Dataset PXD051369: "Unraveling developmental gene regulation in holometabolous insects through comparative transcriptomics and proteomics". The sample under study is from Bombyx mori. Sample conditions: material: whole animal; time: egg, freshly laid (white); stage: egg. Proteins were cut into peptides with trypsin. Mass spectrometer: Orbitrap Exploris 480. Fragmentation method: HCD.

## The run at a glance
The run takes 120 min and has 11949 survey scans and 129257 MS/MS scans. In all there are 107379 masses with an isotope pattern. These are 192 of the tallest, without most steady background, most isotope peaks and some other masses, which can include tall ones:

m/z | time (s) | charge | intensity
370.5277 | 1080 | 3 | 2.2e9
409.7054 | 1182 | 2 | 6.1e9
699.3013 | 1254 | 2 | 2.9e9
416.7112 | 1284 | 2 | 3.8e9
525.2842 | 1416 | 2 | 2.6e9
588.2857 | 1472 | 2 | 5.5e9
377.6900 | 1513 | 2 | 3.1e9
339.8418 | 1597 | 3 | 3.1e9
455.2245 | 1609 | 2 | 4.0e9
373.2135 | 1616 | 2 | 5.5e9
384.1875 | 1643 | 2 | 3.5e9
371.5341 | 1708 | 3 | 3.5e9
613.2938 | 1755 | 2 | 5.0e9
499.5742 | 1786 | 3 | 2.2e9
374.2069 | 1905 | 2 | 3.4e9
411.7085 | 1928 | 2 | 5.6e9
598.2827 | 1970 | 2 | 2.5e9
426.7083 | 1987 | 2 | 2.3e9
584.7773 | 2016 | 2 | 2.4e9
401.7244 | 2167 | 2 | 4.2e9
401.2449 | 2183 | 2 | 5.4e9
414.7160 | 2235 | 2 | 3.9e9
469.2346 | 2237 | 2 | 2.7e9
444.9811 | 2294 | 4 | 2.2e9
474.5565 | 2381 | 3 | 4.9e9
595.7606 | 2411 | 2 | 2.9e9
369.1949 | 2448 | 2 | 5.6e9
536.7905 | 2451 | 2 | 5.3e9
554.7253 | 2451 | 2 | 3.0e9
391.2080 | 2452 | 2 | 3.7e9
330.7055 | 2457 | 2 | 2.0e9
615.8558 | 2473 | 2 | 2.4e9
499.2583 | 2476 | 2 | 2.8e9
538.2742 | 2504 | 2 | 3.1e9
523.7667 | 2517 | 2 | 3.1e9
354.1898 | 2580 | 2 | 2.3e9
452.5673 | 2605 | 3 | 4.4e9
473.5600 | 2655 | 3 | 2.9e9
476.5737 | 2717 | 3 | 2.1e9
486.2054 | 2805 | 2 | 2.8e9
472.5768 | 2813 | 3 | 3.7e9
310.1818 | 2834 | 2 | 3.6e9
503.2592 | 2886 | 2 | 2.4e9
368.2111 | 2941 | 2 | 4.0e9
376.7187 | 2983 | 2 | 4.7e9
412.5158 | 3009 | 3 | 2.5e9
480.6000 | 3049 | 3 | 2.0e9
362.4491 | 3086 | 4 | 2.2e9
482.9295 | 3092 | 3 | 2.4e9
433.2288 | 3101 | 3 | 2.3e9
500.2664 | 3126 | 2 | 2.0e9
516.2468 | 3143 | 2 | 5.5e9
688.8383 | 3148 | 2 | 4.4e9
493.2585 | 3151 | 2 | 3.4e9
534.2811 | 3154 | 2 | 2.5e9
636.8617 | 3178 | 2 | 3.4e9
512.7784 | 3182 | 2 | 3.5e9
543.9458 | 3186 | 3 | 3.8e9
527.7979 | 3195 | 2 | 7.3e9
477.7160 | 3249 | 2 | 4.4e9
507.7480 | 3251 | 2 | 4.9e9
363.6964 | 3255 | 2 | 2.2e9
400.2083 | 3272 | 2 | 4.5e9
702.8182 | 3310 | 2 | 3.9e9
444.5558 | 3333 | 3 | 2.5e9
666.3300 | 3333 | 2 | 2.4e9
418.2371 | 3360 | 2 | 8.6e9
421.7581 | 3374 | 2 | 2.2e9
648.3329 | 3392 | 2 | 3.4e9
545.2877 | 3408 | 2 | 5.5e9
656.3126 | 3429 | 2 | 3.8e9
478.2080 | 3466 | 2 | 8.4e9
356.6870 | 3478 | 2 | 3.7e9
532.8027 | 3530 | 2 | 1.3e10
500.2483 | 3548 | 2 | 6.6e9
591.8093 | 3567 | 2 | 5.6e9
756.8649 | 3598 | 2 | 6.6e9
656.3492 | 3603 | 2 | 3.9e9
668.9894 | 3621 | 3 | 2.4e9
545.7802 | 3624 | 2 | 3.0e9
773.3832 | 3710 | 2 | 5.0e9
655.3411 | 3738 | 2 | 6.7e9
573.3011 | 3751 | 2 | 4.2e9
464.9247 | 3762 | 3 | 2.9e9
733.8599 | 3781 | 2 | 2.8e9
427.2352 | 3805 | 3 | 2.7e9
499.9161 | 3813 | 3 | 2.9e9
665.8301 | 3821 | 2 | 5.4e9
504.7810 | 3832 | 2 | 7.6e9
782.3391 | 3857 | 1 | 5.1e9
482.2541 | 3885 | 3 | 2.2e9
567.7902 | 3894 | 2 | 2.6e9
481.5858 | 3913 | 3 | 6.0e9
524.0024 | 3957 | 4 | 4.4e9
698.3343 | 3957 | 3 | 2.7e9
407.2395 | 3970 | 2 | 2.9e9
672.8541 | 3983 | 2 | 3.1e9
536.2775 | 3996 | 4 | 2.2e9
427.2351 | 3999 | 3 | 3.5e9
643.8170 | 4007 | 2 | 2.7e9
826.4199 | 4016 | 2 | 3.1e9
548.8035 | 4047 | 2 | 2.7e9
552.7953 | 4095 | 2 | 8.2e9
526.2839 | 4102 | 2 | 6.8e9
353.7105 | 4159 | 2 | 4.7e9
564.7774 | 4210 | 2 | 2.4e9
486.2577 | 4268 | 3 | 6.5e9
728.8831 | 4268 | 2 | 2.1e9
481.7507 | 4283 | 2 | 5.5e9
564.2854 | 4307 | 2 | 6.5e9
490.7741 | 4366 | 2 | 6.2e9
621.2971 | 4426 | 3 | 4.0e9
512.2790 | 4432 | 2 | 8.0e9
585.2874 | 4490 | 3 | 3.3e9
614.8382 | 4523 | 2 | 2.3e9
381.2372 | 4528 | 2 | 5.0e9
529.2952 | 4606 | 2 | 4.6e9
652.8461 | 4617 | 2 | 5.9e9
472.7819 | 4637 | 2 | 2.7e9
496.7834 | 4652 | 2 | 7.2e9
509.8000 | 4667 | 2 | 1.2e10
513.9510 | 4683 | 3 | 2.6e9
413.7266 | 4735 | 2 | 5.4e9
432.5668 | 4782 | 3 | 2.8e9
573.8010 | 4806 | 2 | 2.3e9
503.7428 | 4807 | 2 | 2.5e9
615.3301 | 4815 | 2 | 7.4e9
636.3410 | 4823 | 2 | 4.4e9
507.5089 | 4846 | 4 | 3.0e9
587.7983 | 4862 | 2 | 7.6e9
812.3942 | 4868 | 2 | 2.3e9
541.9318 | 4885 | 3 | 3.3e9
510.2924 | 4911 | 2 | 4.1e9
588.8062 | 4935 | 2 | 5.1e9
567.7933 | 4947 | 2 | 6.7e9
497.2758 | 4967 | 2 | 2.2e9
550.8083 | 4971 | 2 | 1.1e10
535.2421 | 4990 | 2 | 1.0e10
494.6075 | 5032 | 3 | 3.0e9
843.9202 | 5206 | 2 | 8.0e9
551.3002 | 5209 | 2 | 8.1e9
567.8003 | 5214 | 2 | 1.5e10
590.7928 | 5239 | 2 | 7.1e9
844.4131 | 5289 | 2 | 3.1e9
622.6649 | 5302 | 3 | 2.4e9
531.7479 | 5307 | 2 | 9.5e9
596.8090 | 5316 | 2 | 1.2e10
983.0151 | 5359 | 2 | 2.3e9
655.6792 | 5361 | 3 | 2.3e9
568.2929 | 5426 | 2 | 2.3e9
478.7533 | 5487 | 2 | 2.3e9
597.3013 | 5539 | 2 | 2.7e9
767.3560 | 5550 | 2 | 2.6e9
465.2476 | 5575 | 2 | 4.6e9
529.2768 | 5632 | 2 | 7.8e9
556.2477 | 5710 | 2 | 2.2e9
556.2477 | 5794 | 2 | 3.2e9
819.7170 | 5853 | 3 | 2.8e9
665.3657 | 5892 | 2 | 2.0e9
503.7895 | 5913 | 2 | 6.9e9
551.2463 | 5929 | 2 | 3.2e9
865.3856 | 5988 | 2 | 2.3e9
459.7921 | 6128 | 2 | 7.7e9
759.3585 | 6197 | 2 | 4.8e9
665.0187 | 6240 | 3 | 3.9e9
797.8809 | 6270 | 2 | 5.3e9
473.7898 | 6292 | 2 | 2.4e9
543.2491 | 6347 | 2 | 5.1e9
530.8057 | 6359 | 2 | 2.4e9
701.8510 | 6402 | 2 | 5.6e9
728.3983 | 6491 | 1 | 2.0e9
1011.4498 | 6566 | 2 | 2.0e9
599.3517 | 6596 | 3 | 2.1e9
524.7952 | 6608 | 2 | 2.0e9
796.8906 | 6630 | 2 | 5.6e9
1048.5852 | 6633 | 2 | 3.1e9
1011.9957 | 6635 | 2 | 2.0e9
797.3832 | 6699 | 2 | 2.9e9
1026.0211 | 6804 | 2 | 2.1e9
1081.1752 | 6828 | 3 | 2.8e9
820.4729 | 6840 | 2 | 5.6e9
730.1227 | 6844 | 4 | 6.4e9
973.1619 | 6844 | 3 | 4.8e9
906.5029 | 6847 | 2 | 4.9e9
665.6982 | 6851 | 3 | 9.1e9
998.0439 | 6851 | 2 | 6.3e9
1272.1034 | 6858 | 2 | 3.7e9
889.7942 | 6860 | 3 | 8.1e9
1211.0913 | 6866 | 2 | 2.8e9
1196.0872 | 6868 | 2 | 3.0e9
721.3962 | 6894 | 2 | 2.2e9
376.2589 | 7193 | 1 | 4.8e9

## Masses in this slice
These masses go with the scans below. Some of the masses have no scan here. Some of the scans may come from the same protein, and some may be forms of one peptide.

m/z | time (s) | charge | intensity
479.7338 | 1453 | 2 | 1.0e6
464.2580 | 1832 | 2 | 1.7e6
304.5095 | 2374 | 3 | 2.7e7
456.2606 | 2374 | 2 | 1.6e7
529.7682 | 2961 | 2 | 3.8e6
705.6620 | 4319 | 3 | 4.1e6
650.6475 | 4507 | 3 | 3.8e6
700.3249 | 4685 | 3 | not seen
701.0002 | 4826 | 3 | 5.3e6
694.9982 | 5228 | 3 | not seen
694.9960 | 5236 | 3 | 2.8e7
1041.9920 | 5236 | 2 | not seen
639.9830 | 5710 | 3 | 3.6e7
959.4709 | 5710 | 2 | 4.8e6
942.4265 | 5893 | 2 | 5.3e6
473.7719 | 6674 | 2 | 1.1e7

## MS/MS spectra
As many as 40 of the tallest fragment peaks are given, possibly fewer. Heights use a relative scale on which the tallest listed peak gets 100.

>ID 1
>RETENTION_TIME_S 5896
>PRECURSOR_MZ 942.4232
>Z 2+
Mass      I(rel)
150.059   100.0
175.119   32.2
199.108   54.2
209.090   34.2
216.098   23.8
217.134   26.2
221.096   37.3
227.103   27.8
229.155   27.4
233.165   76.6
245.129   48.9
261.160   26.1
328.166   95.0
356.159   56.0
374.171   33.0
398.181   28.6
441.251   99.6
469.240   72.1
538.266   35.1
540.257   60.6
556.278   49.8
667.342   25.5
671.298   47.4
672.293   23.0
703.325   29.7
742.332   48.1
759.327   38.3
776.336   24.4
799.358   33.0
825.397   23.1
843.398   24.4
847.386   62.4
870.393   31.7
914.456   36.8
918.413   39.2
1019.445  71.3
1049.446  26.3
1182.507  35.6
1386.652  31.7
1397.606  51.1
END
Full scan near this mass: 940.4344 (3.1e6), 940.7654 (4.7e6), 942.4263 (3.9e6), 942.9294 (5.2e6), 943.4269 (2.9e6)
Annotated peaks: y1 +M 150.059; y2 +A 221.096; y8 759.327; y10 +PY 1019.445; y11 +Y 1182.507; y13 +SQ 1397.606; b2 +EP 227.103; b3 +F 374.171; b2-H2O 209.090; b3-H2O 356.159; b5-H2O 556.278; b12-H2O 1386.652; a2 199.108; internal SQ 216.098; internal PF-CO 217.134; internal FL-CO 233.165; internal PF 245.129; internal FL 261.160; internal PYH 398.181; internal PYHAA 540.257; internal PYHAAM 671.298
Possible peptides:
* EPFLSQYPYHAAMAGAM: 0.99

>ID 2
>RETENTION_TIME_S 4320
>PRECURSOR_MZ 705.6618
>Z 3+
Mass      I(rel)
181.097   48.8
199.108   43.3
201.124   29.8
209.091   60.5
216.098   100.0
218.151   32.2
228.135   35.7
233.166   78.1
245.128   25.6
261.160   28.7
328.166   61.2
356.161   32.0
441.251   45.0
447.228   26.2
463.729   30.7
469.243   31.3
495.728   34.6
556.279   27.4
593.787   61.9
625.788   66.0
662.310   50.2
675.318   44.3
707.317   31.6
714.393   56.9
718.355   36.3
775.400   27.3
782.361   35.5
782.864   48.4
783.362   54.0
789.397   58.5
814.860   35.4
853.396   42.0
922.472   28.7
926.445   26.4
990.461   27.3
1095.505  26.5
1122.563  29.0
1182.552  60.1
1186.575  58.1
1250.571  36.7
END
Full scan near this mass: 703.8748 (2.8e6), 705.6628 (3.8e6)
Annotated peaks: y2 +AK 218.151; y7²⁺ 356.161; y8 +A 782.361; y9 +A 853.396; y10 +H 990.461; y10²⁺ 495.728; y12 +PY 1250.571; y12²⁺ 625.788; y13²⁺ +Y 707.317; y15²⁺ +SQ 814.860; y2-NH3 201.124; y8-CH4SO 718.355; y9-CH4SO 789.397; y10-CH4SO²⁺ 463.729; y12-CH4SO 1186.575; y12-CH4SO²⁺ 593.787; y13-CH4SO²⁺ 675.318; y15-CH4SO²⁺ 782.864; b2-H2O 209.091; b4-H2O 469.243; b5-H2O 556.279; a2 199.108; y15-CH4SO²⁺+i 783.362
Possible peptides:
* EPFLSQYPYHAAM[Oxidation]AGAM[Oxidation]AK: 0.90

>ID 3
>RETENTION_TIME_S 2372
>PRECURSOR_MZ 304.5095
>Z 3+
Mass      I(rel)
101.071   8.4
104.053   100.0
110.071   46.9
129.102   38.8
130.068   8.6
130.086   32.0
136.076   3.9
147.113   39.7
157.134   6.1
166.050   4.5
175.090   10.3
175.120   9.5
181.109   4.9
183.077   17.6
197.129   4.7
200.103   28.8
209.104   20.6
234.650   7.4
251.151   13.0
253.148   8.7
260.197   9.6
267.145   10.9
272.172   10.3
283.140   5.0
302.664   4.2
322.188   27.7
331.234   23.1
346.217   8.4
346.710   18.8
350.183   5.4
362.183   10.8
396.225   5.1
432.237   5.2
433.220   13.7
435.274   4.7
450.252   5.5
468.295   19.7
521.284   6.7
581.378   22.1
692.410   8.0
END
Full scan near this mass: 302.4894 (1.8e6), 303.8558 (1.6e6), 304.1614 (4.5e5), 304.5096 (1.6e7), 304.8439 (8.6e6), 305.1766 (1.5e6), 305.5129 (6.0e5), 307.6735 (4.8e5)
Annotated peaks: y1 +K 147.113; y2 +L 260.197; y3 +A 331.234; y4 +H 468.295; y4²⁺ 234.650; y5 +I 581.378; y1-H2O 129.102; y1-NH3 130.086; y6-NH3 692.410; y6-NH3²⁺ 346.710; a2 175.090; internal HA-CO 181.109; internal AQ 200.103; internal HA 209.104; internal IH 251.151; internal IHA 322.188; internal IHAL 435.274; imm(Q) 101.071; imm(M) 104.053; imm(H) 110.071
Possible peptides:
* MAQIHALK: 0.99

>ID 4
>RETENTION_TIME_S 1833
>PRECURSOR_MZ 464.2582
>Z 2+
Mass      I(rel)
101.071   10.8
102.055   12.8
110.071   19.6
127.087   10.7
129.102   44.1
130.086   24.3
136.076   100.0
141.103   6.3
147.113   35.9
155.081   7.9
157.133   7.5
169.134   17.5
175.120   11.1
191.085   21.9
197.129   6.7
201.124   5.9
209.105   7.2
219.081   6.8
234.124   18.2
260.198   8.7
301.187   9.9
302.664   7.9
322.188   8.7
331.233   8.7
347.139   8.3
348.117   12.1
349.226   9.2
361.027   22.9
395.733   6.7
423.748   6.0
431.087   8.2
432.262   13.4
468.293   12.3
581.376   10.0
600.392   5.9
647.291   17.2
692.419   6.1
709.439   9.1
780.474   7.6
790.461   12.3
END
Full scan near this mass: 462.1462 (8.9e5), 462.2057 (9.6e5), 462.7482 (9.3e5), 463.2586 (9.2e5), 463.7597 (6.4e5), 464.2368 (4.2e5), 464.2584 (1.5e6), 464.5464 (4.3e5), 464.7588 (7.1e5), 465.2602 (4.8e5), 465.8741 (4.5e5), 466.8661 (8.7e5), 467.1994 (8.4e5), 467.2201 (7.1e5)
Against scan 3, the neutral mass is about 16.00 Da heavier. Shared peaks include scan 3's y1, y2, y3, y4 and y5.
Annotated peaks: y1 +K 147.113; y2 +L 260.198; y3 +A 331.233; y4 +H 468.293; y5 +I 581.376; y6 +Q 709.439; y7 +A 780.474; b2 +M[Oxidation]A 219.081; b3 +Q 347.139; y1-H2O 129.102; y1-NH3 130.086; y6-NH3 692.419; b2-CH4SO 155.081; a2 191.085; prec-CH4SO²⁺ 432.262; internal IHA 322.188; imm(Q) 101.071; imm(H) 110.071
Possible peptides:
* M[Oxidation]AQIHALK: 0.99

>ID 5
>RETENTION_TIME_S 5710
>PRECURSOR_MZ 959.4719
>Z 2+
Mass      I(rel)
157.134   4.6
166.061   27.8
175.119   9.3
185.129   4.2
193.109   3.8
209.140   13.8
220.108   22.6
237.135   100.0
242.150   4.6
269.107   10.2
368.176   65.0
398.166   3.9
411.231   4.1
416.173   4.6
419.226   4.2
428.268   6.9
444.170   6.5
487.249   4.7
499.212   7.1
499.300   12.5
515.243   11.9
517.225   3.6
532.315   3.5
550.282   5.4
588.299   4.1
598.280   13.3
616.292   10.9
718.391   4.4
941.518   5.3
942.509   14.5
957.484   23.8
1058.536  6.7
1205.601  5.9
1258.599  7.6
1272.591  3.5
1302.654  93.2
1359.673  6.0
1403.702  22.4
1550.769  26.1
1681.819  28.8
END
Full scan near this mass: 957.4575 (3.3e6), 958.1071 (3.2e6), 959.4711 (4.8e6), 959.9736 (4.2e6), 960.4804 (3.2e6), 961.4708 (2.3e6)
Annotated peaks: y1 +R 175.119; y5 499.300; y9 957.484; y10 +T 1058.536; y11 +F 1205.601; y12 +P 1302.654; y13 +T 1403.702; y14 +F 1550.769; y15 +M 1681.819; b2 +VH 237.135; b3 +M 368.176; b4 +F 515.243; b5 +T 616.292; b5-H2O 598.280; b11-H2O 1272.591; a2 209.140; a4 487.249; a5 588.299; internal HM 269.107; internal HMF 416.173; internal HMFT 517.225
Possible peptides:
* VHMFTPFTPTMEAPGVR: 0.99

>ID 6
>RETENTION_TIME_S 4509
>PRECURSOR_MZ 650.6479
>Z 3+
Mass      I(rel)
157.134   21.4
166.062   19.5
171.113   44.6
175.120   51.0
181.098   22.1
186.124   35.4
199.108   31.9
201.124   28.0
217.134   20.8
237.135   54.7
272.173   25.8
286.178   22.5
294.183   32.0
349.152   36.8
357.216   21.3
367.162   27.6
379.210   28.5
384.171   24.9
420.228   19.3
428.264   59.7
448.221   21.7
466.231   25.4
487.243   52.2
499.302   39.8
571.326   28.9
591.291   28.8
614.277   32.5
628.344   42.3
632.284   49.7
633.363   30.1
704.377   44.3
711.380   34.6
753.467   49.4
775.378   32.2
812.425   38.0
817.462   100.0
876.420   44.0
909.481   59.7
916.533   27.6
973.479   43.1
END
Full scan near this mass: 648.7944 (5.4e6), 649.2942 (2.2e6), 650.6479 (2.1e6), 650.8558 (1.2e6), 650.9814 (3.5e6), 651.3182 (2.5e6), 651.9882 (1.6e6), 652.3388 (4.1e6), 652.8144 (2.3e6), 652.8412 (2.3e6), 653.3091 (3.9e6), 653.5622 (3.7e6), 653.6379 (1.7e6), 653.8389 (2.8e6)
Relative to scan 5, the neutral mass is about 31.99 Da heavier. The peaks in common include scan 5's b2, y1 and y5.
Annotated peaks: y1 +R 175.120; y4 +PGV 428.264; y5 +A 499.302; y6 +E 628.344; y7 +M[Oxidation] 775.378; y9 +PT 973.479; y9²⁺ 487.243; b2 +VH 237.135; b3 +M[Oxidation] 384.171; b5 +FT 632.284; y7-CH4SO 711.380; y8-CH4SO 812.425; y9-CH4SO 909.481; b5-H2O 614.277
Possible peptides:
* VHM[Oxidation]FTPFTPTM[Oxidation]EAPGVR: 0.99

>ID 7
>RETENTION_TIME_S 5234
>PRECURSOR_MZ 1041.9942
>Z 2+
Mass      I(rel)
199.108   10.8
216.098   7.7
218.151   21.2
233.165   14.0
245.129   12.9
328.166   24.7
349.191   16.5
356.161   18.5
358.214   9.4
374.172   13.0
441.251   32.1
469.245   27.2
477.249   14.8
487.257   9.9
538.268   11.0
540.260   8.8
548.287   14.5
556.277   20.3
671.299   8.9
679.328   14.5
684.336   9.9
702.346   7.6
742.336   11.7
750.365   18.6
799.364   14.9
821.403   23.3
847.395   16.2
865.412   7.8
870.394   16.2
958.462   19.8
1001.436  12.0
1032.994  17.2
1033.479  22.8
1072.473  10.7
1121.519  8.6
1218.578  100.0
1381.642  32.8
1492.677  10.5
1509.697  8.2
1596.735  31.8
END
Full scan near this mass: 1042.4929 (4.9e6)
Compared with scan 2, this peptide measures about 31.99 Da lighter. Recurring here: scan 2's y2. Shifted by that mass: that scan's y8 to 750.365, y9 to 821.403, y10 to 958.462, y12 to 1218.578.
Annotated peaks: y2 +AK 218.151; y3 +M 349.191; y5 +GA 477.249; y6 +A 548.287; y7 +M 679.328; y8 +A 750.365; y9 +A 821.403; y10 +H 958.462; y11 +Y 1121.519; y12 +P 1218.578; y13 +Y 1381.642; y14 +Q 1509.697; y15 +S 1596.735; b3 +EPF 374.172; b4 +L 487.257; b6 +SQ 702.346; b7 +Y 865.412; y14-NH3 1492.677; b3-H2O 356.161; b4-H2O 469.245; b5-H2O 556.277; b6-H2O 684.336; b7-H2O 847.395; a2 199.108; prec-H2O²⁺ 1032.994; prec-NH3²⁺ 1033.479; internal SQ 216.098; internal PF 245.129; internal PFL 358.214; internal PYHAA 540.260; internal PYHAAM 671.299
Possible peptides:
* EPFLSQYPYHAAMAGAMAK: 0.99

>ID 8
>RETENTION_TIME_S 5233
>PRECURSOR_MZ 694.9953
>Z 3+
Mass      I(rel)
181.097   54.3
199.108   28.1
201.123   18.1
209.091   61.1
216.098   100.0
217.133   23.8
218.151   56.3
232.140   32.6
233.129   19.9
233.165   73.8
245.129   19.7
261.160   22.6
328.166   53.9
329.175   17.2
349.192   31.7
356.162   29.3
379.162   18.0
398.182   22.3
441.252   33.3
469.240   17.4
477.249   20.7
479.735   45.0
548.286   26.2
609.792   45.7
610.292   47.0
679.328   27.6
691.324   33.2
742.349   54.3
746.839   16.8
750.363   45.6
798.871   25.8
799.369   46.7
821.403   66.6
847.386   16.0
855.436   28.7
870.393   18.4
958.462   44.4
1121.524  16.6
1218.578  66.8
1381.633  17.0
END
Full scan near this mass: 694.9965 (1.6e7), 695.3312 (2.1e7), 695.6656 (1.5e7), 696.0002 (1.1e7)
The same neutral mass as scan 7, in a different charge state and at about the same time. Recurring here: that scan's y6, y7, y8, y9, y10, y11, y12 and y13.
Annotated peaks: y2 +AK 218.151; y3 +M 349.192; y5 +GA 477.249; y6 +A 548.286; y7 +M 679.328; y8 +A 750.363; y9 +A 821.403; y10 +H 958.462; y10²⁺ 479.735; y11 +Y 1121.524; y12 +P 1218.578; y12²⁺ 609.792; y13 +Y 1381.633; y13²⁺ 691.324; y15²⁺ +SQ 798.871; y2-NH3 201.123; y14-NH3²⁺ 746.839; b2-H2O 209.091; b3-H2O 356.162; b4-H2O 469.240; a2 199.108; internal SQ 216.098; internal PF-CO 217.133; internal FL-CO 233.165; internal PF 245.129; internal FL 261.160; internal SQY 379.162; internal PYH 398.182; y12²⁺+i 610.292; y15²⁺+i 799.369
Possible peptides:
* EPFLSQYPYHAAMAGAMAK: 0.99

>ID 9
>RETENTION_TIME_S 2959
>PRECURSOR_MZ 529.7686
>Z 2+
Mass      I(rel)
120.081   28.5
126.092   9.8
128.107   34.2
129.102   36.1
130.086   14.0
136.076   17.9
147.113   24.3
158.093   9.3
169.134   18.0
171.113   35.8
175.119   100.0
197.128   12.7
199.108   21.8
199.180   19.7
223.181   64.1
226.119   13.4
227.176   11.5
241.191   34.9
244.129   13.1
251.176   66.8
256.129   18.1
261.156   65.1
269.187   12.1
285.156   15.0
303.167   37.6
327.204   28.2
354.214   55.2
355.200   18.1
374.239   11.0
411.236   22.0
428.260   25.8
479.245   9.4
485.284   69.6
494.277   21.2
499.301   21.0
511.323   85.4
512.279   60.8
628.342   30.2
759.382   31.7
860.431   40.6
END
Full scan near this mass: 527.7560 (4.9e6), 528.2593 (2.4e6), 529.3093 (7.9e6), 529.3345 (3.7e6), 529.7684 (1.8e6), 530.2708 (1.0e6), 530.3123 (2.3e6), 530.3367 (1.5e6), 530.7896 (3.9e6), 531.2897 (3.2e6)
Relative to scan 6, the neutral mass is about 891.40 Da lighter. Shared peaks include scan 6's y1, y4, y5 and y6.
Annotated peaks: y1 +R 175.119; y4 +PGV 428.260; y5 +A 499.301; y6 +E 628.342; y7 +M 759.382; y8 +T 860.431; y9²⁺ +P 479.245; b2 +TP 199.108; y1-NH3 158.093; y4-NH3 411.236; a2 171.113; internal APG 226.119
Possible peptides:
* TPTMEAPGVR: 0.99

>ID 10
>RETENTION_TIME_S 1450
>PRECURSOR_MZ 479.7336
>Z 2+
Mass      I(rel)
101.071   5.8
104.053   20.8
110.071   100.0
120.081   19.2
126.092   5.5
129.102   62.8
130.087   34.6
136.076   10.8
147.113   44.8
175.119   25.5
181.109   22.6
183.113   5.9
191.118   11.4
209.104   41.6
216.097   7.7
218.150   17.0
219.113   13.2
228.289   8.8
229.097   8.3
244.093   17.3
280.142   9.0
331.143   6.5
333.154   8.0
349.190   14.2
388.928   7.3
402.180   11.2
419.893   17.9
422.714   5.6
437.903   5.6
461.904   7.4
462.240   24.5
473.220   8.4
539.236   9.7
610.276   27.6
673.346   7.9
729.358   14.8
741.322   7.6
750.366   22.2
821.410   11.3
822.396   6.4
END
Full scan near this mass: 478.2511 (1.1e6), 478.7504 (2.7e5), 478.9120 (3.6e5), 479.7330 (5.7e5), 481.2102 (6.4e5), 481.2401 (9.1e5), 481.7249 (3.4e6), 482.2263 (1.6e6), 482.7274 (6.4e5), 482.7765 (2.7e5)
Relative to scan 8, this peptide measures about 1124.51 Da lighter. Recurring here: scan 8's y2, y3, y8 and y9.
Annotated peaks: y1 +K 147.113; y2 +A 218.150; y3 +M 349.190; y8 750.366; y9 +A 821.410; b2 +HA 209.104; b3 +A 280.142; b6 +MAG 539.236; b7 +A 610.276; b8 +M 741.322; y1-H2O 129.102; y1-NH3 130.087; a2 181.109; internal AMAG 331.143; imm(M) 104.053; imm(H) 110.071
Possible peptides:
* HAAMAGAMAK: 0.99

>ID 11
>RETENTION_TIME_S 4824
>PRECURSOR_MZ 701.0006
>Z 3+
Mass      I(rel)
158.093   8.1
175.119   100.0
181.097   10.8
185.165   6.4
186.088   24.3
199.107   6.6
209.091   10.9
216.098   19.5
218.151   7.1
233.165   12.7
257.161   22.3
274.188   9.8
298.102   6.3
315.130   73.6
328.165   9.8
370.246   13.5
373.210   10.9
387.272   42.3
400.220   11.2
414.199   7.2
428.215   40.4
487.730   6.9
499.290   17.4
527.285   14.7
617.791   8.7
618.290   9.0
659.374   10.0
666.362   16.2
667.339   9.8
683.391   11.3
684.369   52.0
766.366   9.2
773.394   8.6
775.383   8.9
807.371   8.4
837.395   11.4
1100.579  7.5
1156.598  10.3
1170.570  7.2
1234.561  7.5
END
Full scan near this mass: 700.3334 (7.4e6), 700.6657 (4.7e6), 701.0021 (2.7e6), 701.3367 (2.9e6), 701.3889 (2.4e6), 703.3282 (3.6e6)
Annotated peaks: y2 +AK 218.151; y8 766.366; y9 +A 837.395; y10²⁺ +H 487.730; y12 +PY 1234.561; y12²⁺ 617.791; y9-CH4SO 773.394; y12-CH4SO 1170.570; b2-H2O 209.091; a2 199.107; y12²⁺+i 618.290
Possible peptides:
* EPFLSQYPYHAAM[Oxidation]AGAMAK selected as M+2: 0.40
* EPFLSQYPYHAAMAGAM[Oxidation]AK selected as M+2: 0.25
* none of these: 0.35

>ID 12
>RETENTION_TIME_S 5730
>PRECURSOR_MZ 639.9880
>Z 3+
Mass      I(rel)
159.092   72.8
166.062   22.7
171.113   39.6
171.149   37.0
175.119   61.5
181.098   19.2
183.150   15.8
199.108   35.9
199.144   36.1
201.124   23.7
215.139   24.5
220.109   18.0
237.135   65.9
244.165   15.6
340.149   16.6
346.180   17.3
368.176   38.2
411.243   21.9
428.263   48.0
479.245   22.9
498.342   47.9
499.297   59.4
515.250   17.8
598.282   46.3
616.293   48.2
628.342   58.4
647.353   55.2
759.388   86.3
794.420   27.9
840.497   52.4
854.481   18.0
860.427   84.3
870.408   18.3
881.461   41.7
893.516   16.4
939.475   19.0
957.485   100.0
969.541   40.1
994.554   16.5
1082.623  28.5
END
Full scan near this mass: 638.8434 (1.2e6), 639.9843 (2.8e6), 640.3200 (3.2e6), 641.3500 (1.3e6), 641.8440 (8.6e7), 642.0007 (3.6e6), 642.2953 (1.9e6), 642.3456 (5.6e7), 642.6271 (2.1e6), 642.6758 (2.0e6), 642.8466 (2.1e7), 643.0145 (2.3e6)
Same neutral mass as scan 5, in a different charge state and at about the same time. The peaks in common include scan 5's b2, b3, b4, b5, y1, y5 and y9.
Annotated peaks: y1 +R 175.119; y4 +PGV 428.263; y5 +A 499.297; y6 +E 628.342; y7 +M 759.388; y9 +PT 957.485; y9²⁺ 479.245; b2 +VH 237.135; b3 +M 368.176; b4 +F 515.250; b5 +T 616.293; y9-H2O 939.475; b5-H2O 598.282; internal TP-CO 171.113; internal TP-H2O 181.098; internal TP 199.108; internal FTP 346.180
Possible peptides:
* VHMFTPFTPTMEAPGVR: 0.90

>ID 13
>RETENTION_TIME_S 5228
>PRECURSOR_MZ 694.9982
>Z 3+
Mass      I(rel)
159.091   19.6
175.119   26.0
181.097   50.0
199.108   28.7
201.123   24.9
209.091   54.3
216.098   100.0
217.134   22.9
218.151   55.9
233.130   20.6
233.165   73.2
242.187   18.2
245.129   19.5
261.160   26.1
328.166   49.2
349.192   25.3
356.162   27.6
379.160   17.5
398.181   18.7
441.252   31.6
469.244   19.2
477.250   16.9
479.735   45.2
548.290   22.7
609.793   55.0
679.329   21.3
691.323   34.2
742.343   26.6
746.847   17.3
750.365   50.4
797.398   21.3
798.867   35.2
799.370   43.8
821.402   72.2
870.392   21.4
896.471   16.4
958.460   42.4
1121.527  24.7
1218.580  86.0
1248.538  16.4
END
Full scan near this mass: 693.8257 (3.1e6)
The same neutral mass as scan 7, in a different charge state and at about the same time. The peaks in common include that scan's y5, y6, y7, y8, y9, y10, y11 and y12.
Annotated peaks: y2 +AK 218.151; y3 +M 349.192; y5 +GA 477.250; y6 +A 548.290; y7 +M 679.329; y8 +A 750.365; y9 +A 821.402; y10 +H 958.460; y10²⁺ 479.735; y11 +Y 1121.527; y12 +P 1218.580; y12²⁺ 609.793; y13²⁺ +Y 691.323; y15²⁺ +SQ 798.867; y2-NH3 201.123; y14-NH3²⁺ 746.847; b2-H2O 209.091; b3-H2O 356.162; b4-H2O 469.244; a2 199.108; internal SQ 216.098; internal PF-CO 217.134; internal FL-CO 233.165; internal PF 245.129; internal FL 261.160; internal SQY 379.160; internal PYH 398.181; y15²⁺+i 799.370
Possible peptides:
* EPFLSQYPYHAAMAGAMAK: 0.99

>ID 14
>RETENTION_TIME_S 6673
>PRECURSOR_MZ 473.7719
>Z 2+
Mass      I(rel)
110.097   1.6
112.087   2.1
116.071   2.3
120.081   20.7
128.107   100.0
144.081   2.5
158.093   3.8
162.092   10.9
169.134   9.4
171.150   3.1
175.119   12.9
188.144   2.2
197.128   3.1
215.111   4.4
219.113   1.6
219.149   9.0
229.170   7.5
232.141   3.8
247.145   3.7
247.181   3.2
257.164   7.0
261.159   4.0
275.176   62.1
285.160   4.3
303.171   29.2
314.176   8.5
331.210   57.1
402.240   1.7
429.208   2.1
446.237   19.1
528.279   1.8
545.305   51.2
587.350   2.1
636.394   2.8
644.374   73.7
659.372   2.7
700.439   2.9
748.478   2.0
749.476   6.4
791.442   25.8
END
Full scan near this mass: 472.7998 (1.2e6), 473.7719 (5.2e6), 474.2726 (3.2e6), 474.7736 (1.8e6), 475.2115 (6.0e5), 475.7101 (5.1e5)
Annotated peaks: y1 +R 175.119; y2 +G 232.141; y3 +V 331.210; y4 +D 446.237; y5 +V 545.305; y6 +V 644.374; y7 +F 791.442; b2 +[Acetyl]-LF 303.171; b3 +V 402.240; y1-NH3 158.093; y4-NH3 429.208; y5-NH3 528.279; y6-NH3²⁺ 314.176; b2-H2O 285.160; a1 128.107; a2 275.176; internal FV-CO 219.149; internal FV 247.145; imm(R-NH3) 112.087; imm(F) 120.081
Possible peptides:
* [Acetyl]-LFVVDVGR: 0.85
* none of these: 0.15

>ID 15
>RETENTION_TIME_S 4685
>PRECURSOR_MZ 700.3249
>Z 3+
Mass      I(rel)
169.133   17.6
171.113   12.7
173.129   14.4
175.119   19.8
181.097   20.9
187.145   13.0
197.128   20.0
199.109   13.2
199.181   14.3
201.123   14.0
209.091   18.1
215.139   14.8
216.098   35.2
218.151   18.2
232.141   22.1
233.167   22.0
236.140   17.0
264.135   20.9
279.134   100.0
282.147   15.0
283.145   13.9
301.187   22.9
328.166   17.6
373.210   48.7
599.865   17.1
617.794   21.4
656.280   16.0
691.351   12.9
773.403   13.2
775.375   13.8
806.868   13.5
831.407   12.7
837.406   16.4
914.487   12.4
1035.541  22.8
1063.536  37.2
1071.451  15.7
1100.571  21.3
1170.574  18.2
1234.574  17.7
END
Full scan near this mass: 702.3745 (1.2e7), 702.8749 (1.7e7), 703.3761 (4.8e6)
Annotated peaks: y2 +AK 218.151; y9 837.406; y12 +PYH 1234.574; y12²⁺ 617.794; y15²⁺ +SQY 806.868; y2-NH3 201.123; y9-CH4SO 773.403; y12-CH4SO 1170.574; b2-H2O 209.091; a2 199.109
Possible peptides:
* EPFLSQYPYHAAM[Oxidation]AGAMAK: 0.45
* EPFLSQYPYHAAMAGAM[Oxidation]AK: 0.15
* none of these: 0.40

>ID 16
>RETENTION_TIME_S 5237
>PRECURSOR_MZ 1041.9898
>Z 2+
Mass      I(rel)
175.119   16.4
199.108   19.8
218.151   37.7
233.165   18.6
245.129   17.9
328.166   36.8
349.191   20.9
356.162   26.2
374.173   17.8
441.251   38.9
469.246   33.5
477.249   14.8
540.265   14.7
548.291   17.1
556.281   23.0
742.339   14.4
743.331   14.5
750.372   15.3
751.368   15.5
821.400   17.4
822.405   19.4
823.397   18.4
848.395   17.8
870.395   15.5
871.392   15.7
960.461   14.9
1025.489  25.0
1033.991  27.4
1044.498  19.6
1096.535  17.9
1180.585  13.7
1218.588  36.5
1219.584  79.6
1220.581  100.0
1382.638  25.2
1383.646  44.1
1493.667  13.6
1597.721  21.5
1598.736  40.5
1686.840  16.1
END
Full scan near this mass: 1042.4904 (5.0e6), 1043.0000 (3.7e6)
Same neutral mass as scan 8, at another charge and at about the same time. Recurring here: that scan's y2, y3, y5, y6, y8, y9 and y12.
Annotated peaks: y2 +AK 218.151; y3 +M 349.191; y5 +GA 477.249; y6 +A 548.291; y8 +AM 750.372; y9 +A 821.400; y12 +PYH 1218.588; b3 +EPF 374.173; b3-H2O 356.162; b4-H2O 469.246; b5-H2O 556.281; b7-NH3 848.395; b15-H2O²⁺ 823.397; a2 199.108
Possible peptides:
* EPFLSQYPYHAAMAGAMAK: 0.90

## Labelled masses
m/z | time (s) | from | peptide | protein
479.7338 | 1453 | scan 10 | HAAMAGAMAK | Bmcce-7
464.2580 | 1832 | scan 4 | M[Oxidation]AQIHALK | Bmcce-7
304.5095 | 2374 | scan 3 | MAQIHALK | Bmcce-7
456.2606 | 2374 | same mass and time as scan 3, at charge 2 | MAQIHALK | Bmcce-7
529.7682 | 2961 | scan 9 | TPTMEAPGVR | Bmcce-7
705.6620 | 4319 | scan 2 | EPFLSQYPYHAAM[Oxidation]AGAM[Oxidation]AK | Bmcce-7
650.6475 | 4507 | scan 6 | VHM[Oxidation]FTPFTPTM[Oxidation]EAPGVR | Bmcce-7
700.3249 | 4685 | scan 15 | EPFLSQYPYHAAM[Oxidation]AGAMAK (only a guess) | Bmcce-7, if the peptide is right
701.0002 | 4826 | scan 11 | EPFLSQYPYHAAM[Oxidation]AGAMAK selected as M+2 (only a guess) | Bmcce-7, if the peptide is right
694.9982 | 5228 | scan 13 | EPFLSQYPYHAAMAGAMAK | Bmcce-7
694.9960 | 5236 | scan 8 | EPFLSQYPYHAAMAGAMAK | Bmcce-7
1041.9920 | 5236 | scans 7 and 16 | EPFLSQYPYHAAMAGAMAK | Bmcce-7
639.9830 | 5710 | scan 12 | VHMFTPFTPTMEAPGVR | Bmcce-7
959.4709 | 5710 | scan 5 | VHMFTPFTPTMEAPGVR | Bmcce-7
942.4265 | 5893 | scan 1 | EPFLSQYPYHAAMAGAM | Bmcce-7
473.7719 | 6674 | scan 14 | [Acetyl]-LFVVDVGR | Bmcce-7

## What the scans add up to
- Scans 1, 2, 3, 4, 5, 6, 7, 8, 9, 10, 12, 13, 14 and 16: 7 peptides of Carboxylic ester hydrolase (Bmcce-7, E1CGA6). These scans cover residues 287-322 and 407-422 of its 558 residues. Scans 11 and 15 may belong here too.